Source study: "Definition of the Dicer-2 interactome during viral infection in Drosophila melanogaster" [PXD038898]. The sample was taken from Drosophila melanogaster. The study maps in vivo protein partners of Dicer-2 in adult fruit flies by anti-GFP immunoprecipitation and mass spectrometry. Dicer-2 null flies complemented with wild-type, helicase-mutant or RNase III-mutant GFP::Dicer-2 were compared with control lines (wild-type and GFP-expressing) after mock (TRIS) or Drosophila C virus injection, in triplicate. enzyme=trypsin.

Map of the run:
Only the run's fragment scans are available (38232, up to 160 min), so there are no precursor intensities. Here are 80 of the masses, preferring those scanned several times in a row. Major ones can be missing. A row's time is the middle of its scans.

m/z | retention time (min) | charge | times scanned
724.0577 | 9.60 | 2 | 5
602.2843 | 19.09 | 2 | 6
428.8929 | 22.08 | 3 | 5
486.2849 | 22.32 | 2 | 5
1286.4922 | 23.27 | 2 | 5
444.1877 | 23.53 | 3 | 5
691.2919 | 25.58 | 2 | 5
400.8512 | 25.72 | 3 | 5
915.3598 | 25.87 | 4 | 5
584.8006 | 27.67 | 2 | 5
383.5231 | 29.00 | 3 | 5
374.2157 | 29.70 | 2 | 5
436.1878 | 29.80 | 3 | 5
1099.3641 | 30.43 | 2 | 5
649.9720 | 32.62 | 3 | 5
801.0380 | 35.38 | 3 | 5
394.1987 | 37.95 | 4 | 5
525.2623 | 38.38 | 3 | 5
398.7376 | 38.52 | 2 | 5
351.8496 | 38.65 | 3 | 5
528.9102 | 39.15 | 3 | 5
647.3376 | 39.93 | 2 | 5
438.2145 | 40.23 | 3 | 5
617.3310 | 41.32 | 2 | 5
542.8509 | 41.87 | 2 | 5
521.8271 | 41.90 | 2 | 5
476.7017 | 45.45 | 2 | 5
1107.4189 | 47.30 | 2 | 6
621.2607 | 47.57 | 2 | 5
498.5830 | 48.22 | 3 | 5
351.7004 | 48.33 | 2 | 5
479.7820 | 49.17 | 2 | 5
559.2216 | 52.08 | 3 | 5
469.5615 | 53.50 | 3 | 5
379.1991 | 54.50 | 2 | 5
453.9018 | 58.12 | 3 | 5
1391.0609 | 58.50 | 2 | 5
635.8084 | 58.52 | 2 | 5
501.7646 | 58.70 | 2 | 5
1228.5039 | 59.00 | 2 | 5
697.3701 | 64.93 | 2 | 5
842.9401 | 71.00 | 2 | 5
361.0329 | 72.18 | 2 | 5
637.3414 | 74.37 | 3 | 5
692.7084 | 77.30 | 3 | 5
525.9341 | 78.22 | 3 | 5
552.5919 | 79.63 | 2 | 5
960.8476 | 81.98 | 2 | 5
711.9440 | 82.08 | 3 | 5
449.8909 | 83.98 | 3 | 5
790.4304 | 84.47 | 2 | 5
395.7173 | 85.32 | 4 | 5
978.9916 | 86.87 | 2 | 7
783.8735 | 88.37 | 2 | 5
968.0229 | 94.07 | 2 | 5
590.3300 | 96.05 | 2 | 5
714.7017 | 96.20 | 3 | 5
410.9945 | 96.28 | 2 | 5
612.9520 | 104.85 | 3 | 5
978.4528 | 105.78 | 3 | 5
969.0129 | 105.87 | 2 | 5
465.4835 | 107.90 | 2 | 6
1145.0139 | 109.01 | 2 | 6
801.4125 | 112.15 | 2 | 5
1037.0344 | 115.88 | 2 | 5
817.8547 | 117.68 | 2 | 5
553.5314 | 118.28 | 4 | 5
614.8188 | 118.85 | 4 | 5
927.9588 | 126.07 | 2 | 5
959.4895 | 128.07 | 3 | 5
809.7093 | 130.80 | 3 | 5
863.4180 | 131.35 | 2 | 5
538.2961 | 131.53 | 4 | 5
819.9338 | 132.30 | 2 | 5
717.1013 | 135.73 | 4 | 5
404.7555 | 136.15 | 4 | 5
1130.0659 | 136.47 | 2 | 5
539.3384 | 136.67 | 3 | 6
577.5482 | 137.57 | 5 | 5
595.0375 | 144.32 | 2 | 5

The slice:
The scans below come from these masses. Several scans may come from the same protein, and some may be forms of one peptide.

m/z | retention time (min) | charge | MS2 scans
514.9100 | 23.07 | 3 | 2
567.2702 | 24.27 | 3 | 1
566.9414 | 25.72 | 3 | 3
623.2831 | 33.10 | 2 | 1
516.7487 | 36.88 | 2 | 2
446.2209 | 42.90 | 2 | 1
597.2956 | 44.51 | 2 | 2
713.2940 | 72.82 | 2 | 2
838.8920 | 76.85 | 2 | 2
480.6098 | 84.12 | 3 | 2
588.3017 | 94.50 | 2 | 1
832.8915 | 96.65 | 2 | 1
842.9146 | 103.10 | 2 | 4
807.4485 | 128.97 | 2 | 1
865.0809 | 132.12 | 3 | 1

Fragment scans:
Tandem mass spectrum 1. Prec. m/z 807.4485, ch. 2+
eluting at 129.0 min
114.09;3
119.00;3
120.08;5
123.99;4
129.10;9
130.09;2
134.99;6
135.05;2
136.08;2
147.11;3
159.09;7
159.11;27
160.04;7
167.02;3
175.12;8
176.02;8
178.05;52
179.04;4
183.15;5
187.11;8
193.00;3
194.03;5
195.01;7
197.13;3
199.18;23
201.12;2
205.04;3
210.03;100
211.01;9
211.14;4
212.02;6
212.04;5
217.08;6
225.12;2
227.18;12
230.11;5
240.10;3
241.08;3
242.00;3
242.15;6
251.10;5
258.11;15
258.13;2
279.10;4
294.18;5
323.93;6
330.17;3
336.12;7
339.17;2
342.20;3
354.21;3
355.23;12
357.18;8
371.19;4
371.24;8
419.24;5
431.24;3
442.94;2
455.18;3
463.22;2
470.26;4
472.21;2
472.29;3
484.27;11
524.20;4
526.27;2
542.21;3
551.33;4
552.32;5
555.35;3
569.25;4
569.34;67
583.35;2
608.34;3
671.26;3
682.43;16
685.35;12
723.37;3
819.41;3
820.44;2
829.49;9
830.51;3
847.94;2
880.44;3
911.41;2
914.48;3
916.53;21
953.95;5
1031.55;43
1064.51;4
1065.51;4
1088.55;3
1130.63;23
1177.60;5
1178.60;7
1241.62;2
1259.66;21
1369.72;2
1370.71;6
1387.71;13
Best hit: LLQEVDSFIPTPVR
Match probability: 0.99
Source protein: Elongation factor Tu (EfTuM, Q86NS6)
Matched peaks:
m/z 120.08: Imm-F
m/z 175.12: y1+
m/z 183.15: internal IP-CO
m/z 197.13: internal PV
m/z 199.18: a2+
m/z 211.14: internal IP
m/z 227.18: b2+
m/z 230.11: internal QE-CO
m/z 240.10: internal QE-H2O
m/z 242.15: internal LQ
m/z 258.11: internal QE
m/z 339.17: internal QEV-H2O
m/z 354.21: y3-NH3+
m/z 355.23: b3+
m/z 357.18: internal QEV
m/z 371.19: internal LQE
m/z 371.24: y3+
m/z 470.26: internal LQEV
m/z 472.21: internal QEVD
m/z 472.29: y4+
m/z 484.27: b4+
m/z 551.33: y5-H2O+
m/z 552.32: y5-NH3+
m/z 555.35: a5+
m/z 569.34: y5+
m/z 583.35: b5+
m/z 682.43: y6+
m/z 685.35: y12-H2O++
m/z 829.49: y7+
m/z 916.53: y8+
m/z 1031.55: y9+
m/z 1130.63: y10+
m/z 1259.66: y11+
m/z 1369.72: y12-H2O+
m/z 1370.71: y12-NH3+
m/z 1387.71: y12+

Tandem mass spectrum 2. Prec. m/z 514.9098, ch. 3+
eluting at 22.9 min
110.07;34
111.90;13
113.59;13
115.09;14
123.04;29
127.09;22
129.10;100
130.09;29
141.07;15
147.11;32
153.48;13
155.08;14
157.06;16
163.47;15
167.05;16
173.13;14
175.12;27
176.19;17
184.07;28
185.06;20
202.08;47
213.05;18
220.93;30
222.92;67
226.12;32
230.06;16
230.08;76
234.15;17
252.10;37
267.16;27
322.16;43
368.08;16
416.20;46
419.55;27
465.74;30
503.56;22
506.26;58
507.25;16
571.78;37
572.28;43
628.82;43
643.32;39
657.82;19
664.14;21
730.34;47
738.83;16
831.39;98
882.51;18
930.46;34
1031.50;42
Best hit: NDGPQTVTSHGQSSK
Match probability: 0.99
Source protein: Uncharacterized protein, isoform F (Dmel\CG42354, M9PHV4)
Matched peaks:
m/z 110.07: Imm-H
m/z 127.09: internal GP-CO
m/z 129.10: y1-H2O+
m/z 130.09: y1-NH3+
m/z 147.11: y1+
m/z 155.08: internal GP
m/z 202.08: a2+
m/z 213.05: b2-NH3+
m/z 226.12: internal PQ
m/z 230.08: b2+
m/z 234.15: y2+
m/z 322.16: y6++
m/z 416.20: y8++
m/z 419.55: y12+++
m/z 465.74: y9++
m/z 506.26: y5+
m/z 507.25: y10-H2O++
m/z 571.78: y11-NH3++
m/z 572.28: y11-NH3++ M+1
m/z 628.82: y12++
m/z 643.32: y6+
m/z 730.34: y7+
m/z 831.39: y8+
m/z 930.46: y9+
m/z 1031.50: y10+

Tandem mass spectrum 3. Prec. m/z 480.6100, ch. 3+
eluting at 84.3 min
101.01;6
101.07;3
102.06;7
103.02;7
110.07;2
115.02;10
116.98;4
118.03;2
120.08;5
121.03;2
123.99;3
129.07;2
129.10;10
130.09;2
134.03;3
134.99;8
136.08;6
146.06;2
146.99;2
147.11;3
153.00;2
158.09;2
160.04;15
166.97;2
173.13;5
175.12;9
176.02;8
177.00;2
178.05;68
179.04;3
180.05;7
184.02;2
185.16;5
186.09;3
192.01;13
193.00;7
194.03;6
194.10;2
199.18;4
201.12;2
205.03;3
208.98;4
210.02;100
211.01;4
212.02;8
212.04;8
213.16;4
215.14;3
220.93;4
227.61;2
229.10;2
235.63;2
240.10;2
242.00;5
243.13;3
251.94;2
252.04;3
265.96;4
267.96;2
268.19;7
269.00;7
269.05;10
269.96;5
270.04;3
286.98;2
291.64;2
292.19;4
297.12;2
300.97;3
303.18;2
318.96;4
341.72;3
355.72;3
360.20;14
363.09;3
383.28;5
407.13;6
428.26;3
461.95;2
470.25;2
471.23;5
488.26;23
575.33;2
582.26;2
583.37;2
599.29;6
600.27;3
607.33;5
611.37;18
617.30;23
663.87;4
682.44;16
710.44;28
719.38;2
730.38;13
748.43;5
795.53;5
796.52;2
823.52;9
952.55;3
Best hit: LIRPMVLEQGQR
Match probability: 0.99
Source protein: Elongation factor Tu (EfTuM, Q86NS6)
Matched peaks:
m/z 101.07: Imm-Q
m/z 102.06: Imm-E
m/z 158.09: y1-NH3+
m/z 175.12: y1+
m/z 199.18: a2+
m/z 303.18: y2+
m/z 355.72: b6++
m/z 360.20: y3+
m/z 383.28: b3+
m/z 470.25: y4-H2O+
m/z 471.23: y4-NH3+
m/z 488.26: y4+
m/z 583.37: a5+
m/z 599.29: y5-H2O+
m/z 600.27: y5-NH3+
m/z 607.33: y10++
m/z 611.37: b5+
m/z 617.30: y5+
m/z 663.87: y11++
m/z 682.44: a6+
m/z 710.44: b6+
m/z 730.38: y6+
m/z 823.52: b7+
m/z 952.55: b8+

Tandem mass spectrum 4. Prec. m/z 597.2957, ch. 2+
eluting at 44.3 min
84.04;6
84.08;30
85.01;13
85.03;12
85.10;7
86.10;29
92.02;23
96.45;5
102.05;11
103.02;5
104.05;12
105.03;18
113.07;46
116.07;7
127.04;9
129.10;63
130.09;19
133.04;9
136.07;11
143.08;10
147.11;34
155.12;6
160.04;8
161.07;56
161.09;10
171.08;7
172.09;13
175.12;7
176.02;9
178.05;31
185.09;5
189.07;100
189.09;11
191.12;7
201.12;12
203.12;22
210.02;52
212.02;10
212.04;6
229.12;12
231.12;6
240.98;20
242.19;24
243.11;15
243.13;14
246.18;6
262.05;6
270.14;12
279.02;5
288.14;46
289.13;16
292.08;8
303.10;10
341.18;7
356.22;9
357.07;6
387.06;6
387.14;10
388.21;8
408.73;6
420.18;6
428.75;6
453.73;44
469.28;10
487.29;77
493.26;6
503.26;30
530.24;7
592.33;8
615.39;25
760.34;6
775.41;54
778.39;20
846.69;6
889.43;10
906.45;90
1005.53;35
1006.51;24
Best hit: GMVMC[Carbamidomethyl]KPGSVK
Match probability: 0.99
Source protein: Elongation factor Tu (EfTuM, Q86NS6)
Matched peaks:
m/z 84.08: Imm-K-NH3
m/z 104.05: Imm-M
m/z 129.10: y1-H2O+
m/z 130.09: y1-NH3+
m/z 133.04: Imm-C(cam)
m/z 147.11: y1+
m/z 161.07: a2+
m/z 189.07: b2+
m/z 203.12: internal MV-CO
m/z 231.12: internal MV
m/z 246.18: y2+
m/z 288.14: b3+
m/z 289.13: internal C[Carbamidomethyl]K
m/z 292.08: internal MC[Carbamidomethyl]
m/z 341.18: internal PGSV
m/z 388.21: y7++
m/z 453.73: y8++
m/z 469.28: y5-H2O+
m/z 487.29: y5+
m/z 503.26: y9++
m/z 615.39: y6+
m/z 775.41: y7+
m/z 889.43: y8-NH3+
m/z 906.45: y8+
m/z 1005.53: y9+

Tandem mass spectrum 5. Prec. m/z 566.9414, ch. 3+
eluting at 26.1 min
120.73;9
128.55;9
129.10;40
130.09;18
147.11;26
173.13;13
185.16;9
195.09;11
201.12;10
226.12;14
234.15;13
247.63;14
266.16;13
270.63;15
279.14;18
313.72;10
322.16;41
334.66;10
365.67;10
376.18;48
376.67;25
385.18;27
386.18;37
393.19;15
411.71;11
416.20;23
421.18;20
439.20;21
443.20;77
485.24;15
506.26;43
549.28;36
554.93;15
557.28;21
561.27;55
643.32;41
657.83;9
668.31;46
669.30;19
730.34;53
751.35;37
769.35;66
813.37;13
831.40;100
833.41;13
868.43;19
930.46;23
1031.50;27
Compared with scan 2, the neutral mass is about 156.09 Da heavier. Shared peaks include scan 2's y5+, y6+, y6++, y7+, y8+, y8++, y9+ and y10+. Moved by the same mass: scan 2's b2+ to 386.18 (b3+ here).
Best hit: RNDGPQTVTSHGQSSK
Match probability: 0.99
Source protein: Uncharacterized protein, isoform F (Dmel\CG42354, M9PHV4)
Matched peaks:
m/z 129.10: y1-H2O+
m/z 130.09: y1-NH3+
m/z 147.11: y1+
m/z 173.13: internal TV-CO
m/z 195.09: internal HG
m/z 201.12: internal TV
m/z 226.12: internal PQ
m/z 234.15: y2+
m/z 270.63: b5++
m/z 322.16: y6++
m/z 334.66: b6++
m/z 365.67: y7++
m/z 376.18: b7-H2O++
m/z 376.67: b7-NH3++
m/z 385.18: b7++
m/z 386.18: b3+
m/z 416.20: y8++
m/z 443.20: b4+
m/z 485.24: b9++
m/z 506.26: y5+
m/z 561.27: precursor-NH3+++
m/z 643.32: y6+
m/z 668.31: b6+
m/z 730.34: y7+
m/z 751.35: b7-H2O+
m/z 769.35: b7+
m/z 813.37: y8-H2O+
m/z 831.40: y8+
m/z 868.43: b8+
m/z 930.46: y9+
m/z 1031.50: y10+

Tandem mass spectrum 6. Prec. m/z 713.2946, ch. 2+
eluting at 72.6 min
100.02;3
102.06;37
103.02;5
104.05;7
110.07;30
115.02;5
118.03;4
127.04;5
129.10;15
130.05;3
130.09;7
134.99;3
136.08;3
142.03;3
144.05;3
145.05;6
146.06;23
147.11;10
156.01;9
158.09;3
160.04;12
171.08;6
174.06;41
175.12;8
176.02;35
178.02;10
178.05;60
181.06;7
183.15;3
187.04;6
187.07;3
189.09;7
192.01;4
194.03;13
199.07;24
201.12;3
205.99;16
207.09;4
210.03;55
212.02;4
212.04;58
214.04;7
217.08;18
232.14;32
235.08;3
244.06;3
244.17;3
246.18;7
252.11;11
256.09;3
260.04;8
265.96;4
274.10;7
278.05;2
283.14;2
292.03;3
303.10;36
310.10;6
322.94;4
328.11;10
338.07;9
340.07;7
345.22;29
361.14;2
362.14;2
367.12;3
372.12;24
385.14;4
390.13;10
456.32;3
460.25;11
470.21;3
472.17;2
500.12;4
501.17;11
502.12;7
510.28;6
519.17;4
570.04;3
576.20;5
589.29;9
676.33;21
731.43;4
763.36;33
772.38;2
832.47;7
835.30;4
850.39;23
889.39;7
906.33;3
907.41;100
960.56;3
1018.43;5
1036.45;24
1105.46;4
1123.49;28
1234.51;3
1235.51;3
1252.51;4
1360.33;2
Best hit: [Acetyl]-MESEGSSSEDIGR
Match probability: 0.99
Source protein: Uncharacterized protein, isoform F (Dmel\CG42354, M9PHV4)
Matched peaks:
m/z 102.06: Imm-E
m/z 104.05: Imm-M
m/z 146.06: a1+
m/z 158.09: y1-NH3+
m/z 174.06: b1+
m/z 175.12: y1+
m/z 187.07: internal EG
m/z 189.09: internal ES-CO
m/z 199.07: internal ES-H2O
m/z 217.08: internal ES
m/z 232.14: y2+
m/z 256.09: internal SEG-H2O
m/z 274.10: internal SEG
m/z 303.10: b2+
m/z 345.22: y3+
m/z 361.14: internal SEGS
m/z 362.14: a3+
m/z 372.12: b3-H2O+
m/z 390.13: b3+
m/z 460.25: y4+
m/z 501.17: b4-H2O+
m/z 519.17: b4+
m/z 576.20: b5+
m/z 589.29: y5+
m/z 676.33: y6+
m/z 763.36: y7+
m/z 850.39: y8+
m/z 907.41: y9+
m/z 1036.45: y10+
m/z 1105.46: y11-H2O+
m/z 1123.49: y11+
m/z 1234.51: y12-H2O+
m/z 1235.51: y12-NH3+

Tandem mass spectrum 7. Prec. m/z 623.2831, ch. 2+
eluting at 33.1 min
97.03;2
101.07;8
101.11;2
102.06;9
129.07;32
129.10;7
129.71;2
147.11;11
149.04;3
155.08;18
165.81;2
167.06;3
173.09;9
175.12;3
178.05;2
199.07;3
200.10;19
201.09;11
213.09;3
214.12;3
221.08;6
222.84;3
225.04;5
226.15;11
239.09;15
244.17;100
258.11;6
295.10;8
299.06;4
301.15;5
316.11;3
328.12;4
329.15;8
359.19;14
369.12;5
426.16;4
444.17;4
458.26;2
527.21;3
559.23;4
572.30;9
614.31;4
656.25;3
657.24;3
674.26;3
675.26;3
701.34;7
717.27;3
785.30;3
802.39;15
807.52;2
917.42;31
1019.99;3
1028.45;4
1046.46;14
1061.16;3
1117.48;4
Best hit: AGAEDTENVDPK
Match probability: 0.99
Source protein: Uncharacterized protein, isoform F (Dmel\CG42354, M9PHV4)
Matched peaks:
m/z 101.07: a2+
m/z 101.11: Imm-K
m/z 102.06: Imm-E
m/z 129.07: b2+
m/z 129.10: y1-H2O+
m/z 147.11: y1+
m/z 173.09: internal AE-CO
m/z 200.10: b3+
m/z 201.09: internal AE
m/z 213.09: internal DP
m/z 214.12: internal NV
m/z 226.15: y2-H2O+
m/z 244.17: y2+
m/z 258.11: internal GAE
m/z 301.15: a4+
m/z 316.11: internal AED
m/z 329.15: b4+
m/z 359.19: y3+
m/z 426.16: b5-H2O+
m/z 444.17: b5+
m/z 458.26: y4+
m/z 527.21: b6-H2O+
m/z 572.30: y5+
m/z 656.25: b7-H2O+
m/z 674.26: b7+
m/z 701.34: y6+
m/z 802.39: y7+
m/z 917.42: y8+
m/z 1028.45: y9-H2O+
m/z 1046.46: y9+
m/z 1117.48: y10+

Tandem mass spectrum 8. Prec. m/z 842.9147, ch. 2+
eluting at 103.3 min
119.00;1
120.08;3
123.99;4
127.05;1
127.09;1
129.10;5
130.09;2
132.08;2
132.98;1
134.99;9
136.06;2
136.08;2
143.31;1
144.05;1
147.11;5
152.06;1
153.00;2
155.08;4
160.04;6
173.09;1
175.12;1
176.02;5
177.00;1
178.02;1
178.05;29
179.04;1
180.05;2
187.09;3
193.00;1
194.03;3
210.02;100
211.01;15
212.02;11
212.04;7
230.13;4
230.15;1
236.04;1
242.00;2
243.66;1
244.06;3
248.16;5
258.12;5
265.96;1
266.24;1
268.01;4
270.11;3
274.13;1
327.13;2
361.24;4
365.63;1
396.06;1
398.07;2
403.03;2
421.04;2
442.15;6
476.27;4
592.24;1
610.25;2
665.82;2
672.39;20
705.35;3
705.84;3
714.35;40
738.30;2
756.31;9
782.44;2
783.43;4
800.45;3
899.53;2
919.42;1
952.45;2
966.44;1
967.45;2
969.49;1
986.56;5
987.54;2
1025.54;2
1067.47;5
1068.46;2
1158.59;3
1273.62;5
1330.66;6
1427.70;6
Best hit: AWPGN[Deamidated]GDSVQPVDITK
Match probability: 0.98
Source protein: Uncharacterized protein, isoform F (Dmel\CG42354, M9PHV4)
Matched peaks:
m/z 129.10: y1-H2O+
m/z 130.09: y1-NH3+
m/z 147.11: y1+
m/z 230.13: a2+
m/z 230.15: y2-H2O+
m/z 248.16: y2+
m/z 258.12: b2+
m/z 270.11: internal PGN[Deamidated]
m/z 327.13: internal PGN[Deamidated]G
m/z 361.24: y3+
m/z 442.15: internal PGN[Deamidated]GD
m/z 476.27: y4+
m/z 665.82: y13++
m/z 672.39: y6+
m/z 705.35: y14-H2O++
m/z 705.84: y14-NH3++
m/z 714.35: y14++
m/z 782.44: y7-H2O+
m/z 783.43: y7-NH3+
m/z 800.45: y7+
m/z 899.53: y8+
m/z 986.56: y9+
m/z 1158.59: y11+
m/z 1273.62: y12+
m/z 1330.66: y13+
m/z 1427.70: y14+

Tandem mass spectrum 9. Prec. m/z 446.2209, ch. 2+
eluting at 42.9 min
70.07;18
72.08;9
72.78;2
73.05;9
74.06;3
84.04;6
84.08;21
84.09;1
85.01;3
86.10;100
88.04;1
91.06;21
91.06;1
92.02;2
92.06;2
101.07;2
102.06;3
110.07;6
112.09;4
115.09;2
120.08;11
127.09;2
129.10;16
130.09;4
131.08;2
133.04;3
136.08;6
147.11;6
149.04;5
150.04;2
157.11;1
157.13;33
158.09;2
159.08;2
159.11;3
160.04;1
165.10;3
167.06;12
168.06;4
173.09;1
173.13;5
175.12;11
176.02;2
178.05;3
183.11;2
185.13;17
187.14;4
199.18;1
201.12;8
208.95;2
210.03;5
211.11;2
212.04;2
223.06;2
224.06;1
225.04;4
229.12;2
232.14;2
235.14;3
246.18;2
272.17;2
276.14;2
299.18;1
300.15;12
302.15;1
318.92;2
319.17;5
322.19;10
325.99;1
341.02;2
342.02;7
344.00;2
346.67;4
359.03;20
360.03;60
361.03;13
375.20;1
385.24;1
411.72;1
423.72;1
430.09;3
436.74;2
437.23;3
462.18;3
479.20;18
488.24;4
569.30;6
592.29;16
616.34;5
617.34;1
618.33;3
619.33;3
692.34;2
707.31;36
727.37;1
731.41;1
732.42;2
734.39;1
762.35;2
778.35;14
Best hit: LADLC[Carbamidomethyl]SGR
Match probability: 0.99
Source protein: Hulk, isoform M (hlk, A0A0B4K7H1)
Matched peaks:
m/z 86.10: Imm-L/I
m/z 88.04: Imm-D
m/z 112.09: Imm-R-NH3
m/z 133.04: Imm-C(cam)
m/z 157.11: y1-H2O+
m/z 157.13: a2+
m/z 158.09: y1-NH3+
m/z 175.12: y1+
m/z 185.13: b2+
m/z 232.14: y2+
m/z 300.15: b3+
m/z 302.15: y3-NH3+
m/z 319.17: y3+
m/z 462.18: y4-NH3+
m/z 479.20: y4+
m/z 592.29: y5+
m/z 707.31: y6+
m/z 778.35: y7+

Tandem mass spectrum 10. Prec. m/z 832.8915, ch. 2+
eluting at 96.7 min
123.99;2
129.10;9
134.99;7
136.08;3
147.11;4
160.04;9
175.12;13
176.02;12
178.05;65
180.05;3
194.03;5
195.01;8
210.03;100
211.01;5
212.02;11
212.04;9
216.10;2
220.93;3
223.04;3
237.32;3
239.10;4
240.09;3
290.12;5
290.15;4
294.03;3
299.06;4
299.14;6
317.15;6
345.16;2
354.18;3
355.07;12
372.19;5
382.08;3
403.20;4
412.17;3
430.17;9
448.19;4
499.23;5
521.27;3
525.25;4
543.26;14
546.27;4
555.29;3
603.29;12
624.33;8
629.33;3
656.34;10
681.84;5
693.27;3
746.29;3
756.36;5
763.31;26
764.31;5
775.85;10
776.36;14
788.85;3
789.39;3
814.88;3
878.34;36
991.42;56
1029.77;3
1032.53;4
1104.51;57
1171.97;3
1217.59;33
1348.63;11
Best hit: GTGTMLLLDC[Carbamidomethyl]GQQDR
Match probability: 0.99
Source protein: SD08104p (CG9302, Q960C0)
Matched peaks:
m/z 175.12: y1+
m/z 216.10: b3+
m/z 290.12: internal GTM
m/z 290.15: y2+
m/z 299.14: b4-H2O+
m/z 317.15: b4+
m/z 403.20: internal GTML
m/z 430.17: b5-H2O+
m/z 448.19: b5+
m/z 543.26: b6-H2O+
m/z 546.27: y4+
m/z 603.29: y5+
m/z 656.34: b7-H2O+
m/z 746.29: y6-NH3+
m/z 763.31: y6+
m/z 878.34: y7+
m/z 991.42: y8+
m/z 1104.51: y9+
m/z 1217.59: y10+
m/z 1348.63: y11+

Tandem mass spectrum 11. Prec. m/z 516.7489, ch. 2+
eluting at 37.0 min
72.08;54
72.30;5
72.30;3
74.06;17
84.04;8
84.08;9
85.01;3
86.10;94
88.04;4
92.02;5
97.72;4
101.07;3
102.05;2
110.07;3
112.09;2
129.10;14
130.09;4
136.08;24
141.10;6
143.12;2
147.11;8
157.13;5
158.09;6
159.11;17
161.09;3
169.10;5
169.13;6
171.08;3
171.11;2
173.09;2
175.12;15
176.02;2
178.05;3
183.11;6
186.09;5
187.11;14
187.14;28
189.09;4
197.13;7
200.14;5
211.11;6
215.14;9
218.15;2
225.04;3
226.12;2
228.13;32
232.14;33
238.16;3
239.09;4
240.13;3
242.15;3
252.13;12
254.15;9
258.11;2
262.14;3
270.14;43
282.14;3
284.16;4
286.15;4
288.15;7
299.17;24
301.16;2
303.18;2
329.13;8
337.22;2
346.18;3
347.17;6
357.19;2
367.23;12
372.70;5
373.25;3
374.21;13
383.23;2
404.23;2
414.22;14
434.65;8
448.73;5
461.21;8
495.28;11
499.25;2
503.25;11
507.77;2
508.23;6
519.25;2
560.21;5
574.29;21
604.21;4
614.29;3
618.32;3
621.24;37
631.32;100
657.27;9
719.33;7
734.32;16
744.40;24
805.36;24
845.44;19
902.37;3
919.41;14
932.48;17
Best hit: LNAGC[Carbamidomethyl]GSPTR
Match probability: 0.85
Source protein: RE66017p (Q8IGM2)
Matched peaks:
m/z 74.06: Imm-T
m/z 86.10: Imm-L/I
m/z 112.09: Imm-R-NH3
m/z 158.09: y1-NH3+
m/z 175.12: y1+
m/z 200.14: a2+
m/z 211.11: b2-NH3+
m/z 228.13: b2+
m/z 282.14: b3-NH3+
m/z 299.17: b3+
m/z 734.32: y7+
m/z 805.36: y8+
m/z 902.37: y9-NH3+
m/z 919.41: y9+
Further peaks fit a co-eluting peptide: VSTLGAEAQR, 2+, precursor 516.28. Ions: b2+ 187.11, b3+ 288.15, y2+ 303.18, y3+ 374.21, y4+ 503.25, y5+ 574.29, y6+ 631.32, y7+ 744.40, y8+ 845.44, y9+ 932.48

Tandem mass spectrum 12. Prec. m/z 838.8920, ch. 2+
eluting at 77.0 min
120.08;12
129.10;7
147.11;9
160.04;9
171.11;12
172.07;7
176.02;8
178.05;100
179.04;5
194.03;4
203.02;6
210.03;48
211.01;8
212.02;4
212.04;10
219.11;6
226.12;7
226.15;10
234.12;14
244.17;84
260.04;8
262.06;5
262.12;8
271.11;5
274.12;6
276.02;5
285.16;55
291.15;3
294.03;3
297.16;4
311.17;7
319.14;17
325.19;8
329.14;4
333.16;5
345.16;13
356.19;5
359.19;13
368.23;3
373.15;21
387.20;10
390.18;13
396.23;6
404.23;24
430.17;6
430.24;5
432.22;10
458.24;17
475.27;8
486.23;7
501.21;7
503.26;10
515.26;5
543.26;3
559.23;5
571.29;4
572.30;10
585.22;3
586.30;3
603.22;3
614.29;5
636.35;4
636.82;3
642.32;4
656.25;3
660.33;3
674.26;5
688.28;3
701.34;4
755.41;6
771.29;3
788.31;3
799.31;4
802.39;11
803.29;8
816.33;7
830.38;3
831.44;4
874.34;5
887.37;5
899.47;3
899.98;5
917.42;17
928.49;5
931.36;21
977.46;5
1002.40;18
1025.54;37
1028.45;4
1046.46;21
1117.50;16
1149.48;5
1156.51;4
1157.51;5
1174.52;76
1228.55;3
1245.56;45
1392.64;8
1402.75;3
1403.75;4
Against scan 7, the neutral mass is about 431.22 Da heavier. Recurring here: that scan's y2+, y3+, y5+, y6+, y7+, y8+, y9+ and y10+.
Best hit: LGNFAGAEDTENVDPK
Match probability: 0.99
Source protein: Uncharacterized protein, isoform F (Dmel\CG42354, M9PHV4)
Matched peaks:
m/z 120.08: Imm-F
m/z 129.10: y1-H2O+
m/z 147.11: y1+
m/z 171.11: b2+
m/z 226.15: y2-H2O+
m/z 244.17: y2+
m/z 285.16: b3+
m/z 319.14: internal GNF
m/z 329.14: internal NVD
m/z 333.16: internal NFA
m/z 359.19: y3+
m/z 390.18: internal GNFA
m/z 404.23: a4+
m/z 432.22: b4+
m/z 475.27: a5+
m/z 486.23: b5-NH3+
m/z 503.26: b5+
m/z 543.26: b6-NH3+
m/z 572.30: y5+
m/z 614.29: b7-NH3+
m/z 701.34: y6+
m/z 802.39: y7+
m/z 830.38: precursor-NH3++
m/z 917.42: y8+
m/z 1028.45: y9-H2O+
m/z 1046.46: y9+
m/z 1117.50: y10+
m/z 1156.51: y11-H2O+
m/z 1157.51: y11-H2O+ M+1
m/z 1174.52: y11+
m/z 1245.56: y12+
m/z 1392.64: y13+

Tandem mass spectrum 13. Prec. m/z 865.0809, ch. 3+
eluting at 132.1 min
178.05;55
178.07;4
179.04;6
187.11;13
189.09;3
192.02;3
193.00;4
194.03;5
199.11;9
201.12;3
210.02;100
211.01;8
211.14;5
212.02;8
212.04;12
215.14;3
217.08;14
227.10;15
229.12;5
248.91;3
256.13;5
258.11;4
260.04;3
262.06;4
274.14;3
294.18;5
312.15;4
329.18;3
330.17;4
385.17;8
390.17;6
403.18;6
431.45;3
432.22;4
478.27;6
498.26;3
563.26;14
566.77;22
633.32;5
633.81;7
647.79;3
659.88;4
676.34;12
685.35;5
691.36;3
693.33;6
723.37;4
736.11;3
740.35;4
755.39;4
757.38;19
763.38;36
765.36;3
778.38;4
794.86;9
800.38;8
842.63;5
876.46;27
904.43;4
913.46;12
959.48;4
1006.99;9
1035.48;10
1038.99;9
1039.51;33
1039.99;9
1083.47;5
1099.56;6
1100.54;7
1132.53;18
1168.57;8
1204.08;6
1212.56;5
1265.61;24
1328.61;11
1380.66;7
Best hit: IDQAKEDLWNDPEYLSLMQER
Match probability: 0.99
Source protein: Protein NipSnap (Nipsnap, Q9VXK0)
Matched peaks:
m/z 201.12: a2+
m/z 229.12: b2+
m/z 329.18: a3+
m/z 330.17: y5-NH3++
m/z 390.17: internal PEY
m/z 432.22: y3+
m/z 563.26: y4+
m/z 633.32: y10++
m/z 676.34: y5+
m/z 685.35: b6+
m/z 763.38: y6+
m/z 800.38: b7+
m/z 876.46: y7+
m/z 913.46: b8+
m/z 1006.99: b17-H2O++
m/z 1039.51: y8+
m/z 1099.56: b9+
m/z 1168.57: y9+
m/z 1265.61: y10+
m/z 1328.61: b11+
m/z 1380.66: y11+

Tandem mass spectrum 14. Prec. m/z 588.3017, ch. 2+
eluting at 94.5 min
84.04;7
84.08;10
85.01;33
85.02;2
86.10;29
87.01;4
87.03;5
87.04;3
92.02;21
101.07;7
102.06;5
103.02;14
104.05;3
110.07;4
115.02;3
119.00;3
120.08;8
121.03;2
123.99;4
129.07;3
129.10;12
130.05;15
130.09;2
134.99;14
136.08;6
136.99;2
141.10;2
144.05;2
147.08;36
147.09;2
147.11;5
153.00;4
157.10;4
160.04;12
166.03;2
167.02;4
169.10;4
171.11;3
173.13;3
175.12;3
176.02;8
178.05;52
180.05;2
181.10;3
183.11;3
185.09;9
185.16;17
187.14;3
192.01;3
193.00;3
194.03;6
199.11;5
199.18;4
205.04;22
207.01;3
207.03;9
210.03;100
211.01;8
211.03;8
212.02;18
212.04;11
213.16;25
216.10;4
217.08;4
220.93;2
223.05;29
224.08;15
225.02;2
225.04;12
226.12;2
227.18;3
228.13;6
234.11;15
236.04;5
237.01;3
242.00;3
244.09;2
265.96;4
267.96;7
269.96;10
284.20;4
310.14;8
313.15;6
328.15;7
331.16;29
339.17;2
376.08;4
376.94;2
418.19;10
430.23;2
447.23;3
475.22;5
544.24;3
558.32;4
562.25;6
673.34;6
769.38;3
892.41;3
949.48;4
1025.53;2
Best hit: VLAPTEFSPSQ
Match probability: 0.99
Source protein: Protein NipSnap (Nipsnap, Q9VXK0)
Matched peaks:
m/z 84.04: Imm-E-H2O
m/z 86.10: Imm-L/I
m/z 101.07: Imm-Q
m/z 102.06: Imm-E
m/z 120.08: Imm-F
m/z 129.07: y1-H2O+
m/z 130.05: y1-NH3+
m/z 147.08: y1+
m/z 185.16: a2+
m/z 213.16: b2+
m/z 216.10: y2-H2O+
m/z 217.08: y2-NH3+
m/z 234.11: y2+
m/z 284.20: b3+
m/z 310.14: internal PTE-H2O
m/z 313.15: y3-H2O+
m/z 328.15: internal PTE
m/z 331.16: y3+
m/z 418.19: y4+
m/z 475.22: internal PTEF
m/z 562.25: internal PTEFS

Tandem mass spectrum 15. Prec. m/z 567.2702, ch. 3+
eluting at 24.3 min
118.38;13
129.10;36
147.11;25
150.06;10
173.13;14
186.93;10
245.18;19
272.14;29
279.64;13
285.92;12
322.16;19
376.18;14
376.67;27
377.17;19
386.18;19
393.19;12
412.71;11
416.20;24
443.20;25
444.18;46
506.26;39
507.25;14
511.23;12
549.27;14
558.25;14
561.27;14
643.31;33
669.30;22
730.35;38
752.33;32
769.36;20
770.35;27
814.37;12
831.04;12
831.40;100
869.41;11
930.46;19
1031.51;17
Against scan 5, the neutral mass is about 0.99 Da heavier. Shared peaks include scan 5's y5+, y6+, y6++, y7+, y8+, y8++, y9+ and y10+. Moved by the same mass: that scan's b4+ to 444.18, b6+ to 669.30, b7+ to 770.35, b8+ to 869.41.
Best hit: RN[Deamidated]DGPQTVTSHGQSSK
Match probability: 0.80
Also possible: RNDGPQ[Deamidated]TVTSHGQSSK, probability 0.15
Same sequence; the site is what is uncertain.
Source protein: Uncharacterized protein, isoform F (Dmel\CG42354, M9PHV4)
Matched peaks (top candidate):
m/z 129.10: y1-H2O+
m/z 147.11: y1+
m/z 272.14: b2+
m/z 322.16: y6++
m/z 376.67: b7-H2O++
m/z 377.17: b7-NH3++
m/z 416.20: y8++
m/z 444.18: b4+
m/z 506.26: y5+
m/z 561.27: precursor-H2O+++
m/z 643.31: y6+
m/z 669.30: b6+
m/z 730.35: y7+
m/z 752.33: b7-H2O+
m/z 770.35: b7+
m/z 814.37: y8-NH3+
m/z 831.40: y8+
m/z 869.41: b8+
m/z 930.46: y9+
m/z 1031.51: y10+

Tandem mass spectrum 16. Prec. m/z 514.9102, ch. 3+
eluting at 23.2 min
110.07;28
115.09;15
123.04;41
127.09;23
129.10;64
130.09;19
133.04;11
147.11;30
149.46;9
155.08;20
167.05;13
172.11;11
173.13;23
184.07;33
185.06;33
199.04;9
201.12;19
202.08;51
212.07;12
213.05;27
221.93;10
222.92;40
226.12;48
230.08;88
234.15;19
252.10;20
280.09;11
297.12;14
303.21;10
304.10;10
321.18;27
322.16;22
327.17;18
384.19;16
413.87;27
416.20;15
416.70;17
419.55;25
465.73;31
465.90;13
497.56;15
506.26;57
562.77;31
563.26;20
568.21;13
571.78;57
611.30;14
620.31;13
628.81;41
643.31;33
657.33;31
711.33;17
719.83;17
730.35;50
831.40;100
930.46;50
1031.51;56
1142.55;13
The same precursor as scan 2 and at about the same time. Shared peaks include that scan's y7+, y8+, y8++, y9+, y9++, y10+, y12++ and y12+++.
Best hit: NDGPQTVTSHGQSSK
Match probability: 0.99
Source protein: Uncharacterized protein, isoform F (Dmel\CG42354, M9PHV4)
Matched peaks:
m/z 110.07: Imm-H
m/z 127.09: internal GP-CO
m/z 129.10: y1-H2O+
m/z 130.09: y1-NH3+
m/z 147.11: y1+
m/z 155.08: internal GP
m/z 173.13: internal TV-CO
m/z 201.12: internal TV
m/z 202.08: a2+
m/z 212.07: b2-H2O+
m/z 213.05: b2-NH3+
m/z 226.12: internal PQ
m/z 230.08: b2+
m/z 234.15: y2+
m/z 321.18: y3+
m/z 322.16: y6++
m/z 327.17: internal PQT
m/z 384.19: internal GPQT
m/z 416.20: y8++
m/z 419.55: y12+++
m/z 465.73: y9++
m/z 506.26: y5+
m/z 571.78: y11-NH3++
m/z 620.31: y12-NH3++
m/z 628.81: y12++
m/z 643.31: y6+
m/z 657.33: y13++
m/z 730.35: y7+
m/z 831.40: y8+
m/z 930.46: y9+
m/z 1031.51: y10+
m/z 1142.55: y11-NH3+

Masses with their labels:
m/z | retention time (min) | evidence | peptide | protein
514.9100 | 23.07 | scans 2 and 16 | NDGPQTVTSHGQSSK | Uncharacterized protein, isoform F (M9PHV4)
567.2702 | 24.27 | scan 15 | RN[Deamidated]DGPQTVTSHGQSSK (site uncertain) | Uncharacterized protein, isoform F (M9PHV4)
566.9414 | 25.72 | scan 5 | RNDGPQTVTSHGQSSK | Uncharacterized protein, isoform F (M9PHV4)
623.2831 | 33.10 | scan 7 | AGAEDTENVDPK | Uncharacterized protein, isoform F (M9PHV4)
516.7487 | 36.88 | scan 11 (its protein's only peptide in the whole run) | LNAGC[Carbamidomethyl]GSPTR | RE66017p (Q8IGM2) (rests on one peptide)
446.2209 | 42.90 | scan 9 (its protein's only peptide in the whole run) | LADLC[Carbamidomethyl]SGR | hlk (rests on one peptide)
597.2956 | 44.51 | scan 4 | GMVMC[Carbamidomethyl]KPGSVK | EfTuM
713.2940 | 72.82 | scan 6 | [Acetyl]-MESEGSSSEDIGR | Uncharacterized protein, isoform F (M9PHV4)
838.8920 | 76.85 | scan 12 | LGNFAGAEDTENVDPK | Uncharacterized protein, isoform F (M9PHV4)
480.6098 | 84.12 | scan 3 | LIRPMVLEQGQR | EfTuM
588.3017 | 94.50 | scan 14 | VLAPTEFSPSQ | Nipsnap
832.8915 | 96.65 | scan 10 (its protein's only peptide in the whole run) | GTGTMLLLDC[Carbamidomethyl]GQQDR | SD08104p (Q960C0) (rests on one peptide)
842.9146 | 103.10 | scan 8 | AWPGN[Deamidated]GDSVQPVDITK | Uncharacterized protein, isoform F (M9PHV4)
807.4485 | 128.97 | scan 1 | LLQEVDSFIPTPVR | EfTuM
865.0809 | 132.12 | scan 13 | IDQAKEDLWNDPEYLSLMQER | Nipsnap

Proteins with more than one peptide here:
- Scans 1, 3 and 4: 3 peptides of Elongation factor Tu (EfTuM, Q86NS6). These scans cover residues 263-276, 361-371 and 433-444 of its 489 residues.
- Scans 2, 5, 6, 7, 8, 12, 15 and 16: 6 peptides of Uncharacterized protein, isoform F (Dmel\CG42354, M9PHV4). These scans cover residues 1-13, 262-277, 336-351 and 357-372 of its 503 residues.
- Scans 13 and 14: 2 peptides of Protein NipSnap (Nipsnap, Q9VXK0). These scans cover residues 124-144 and 263-273 of its 273 residues.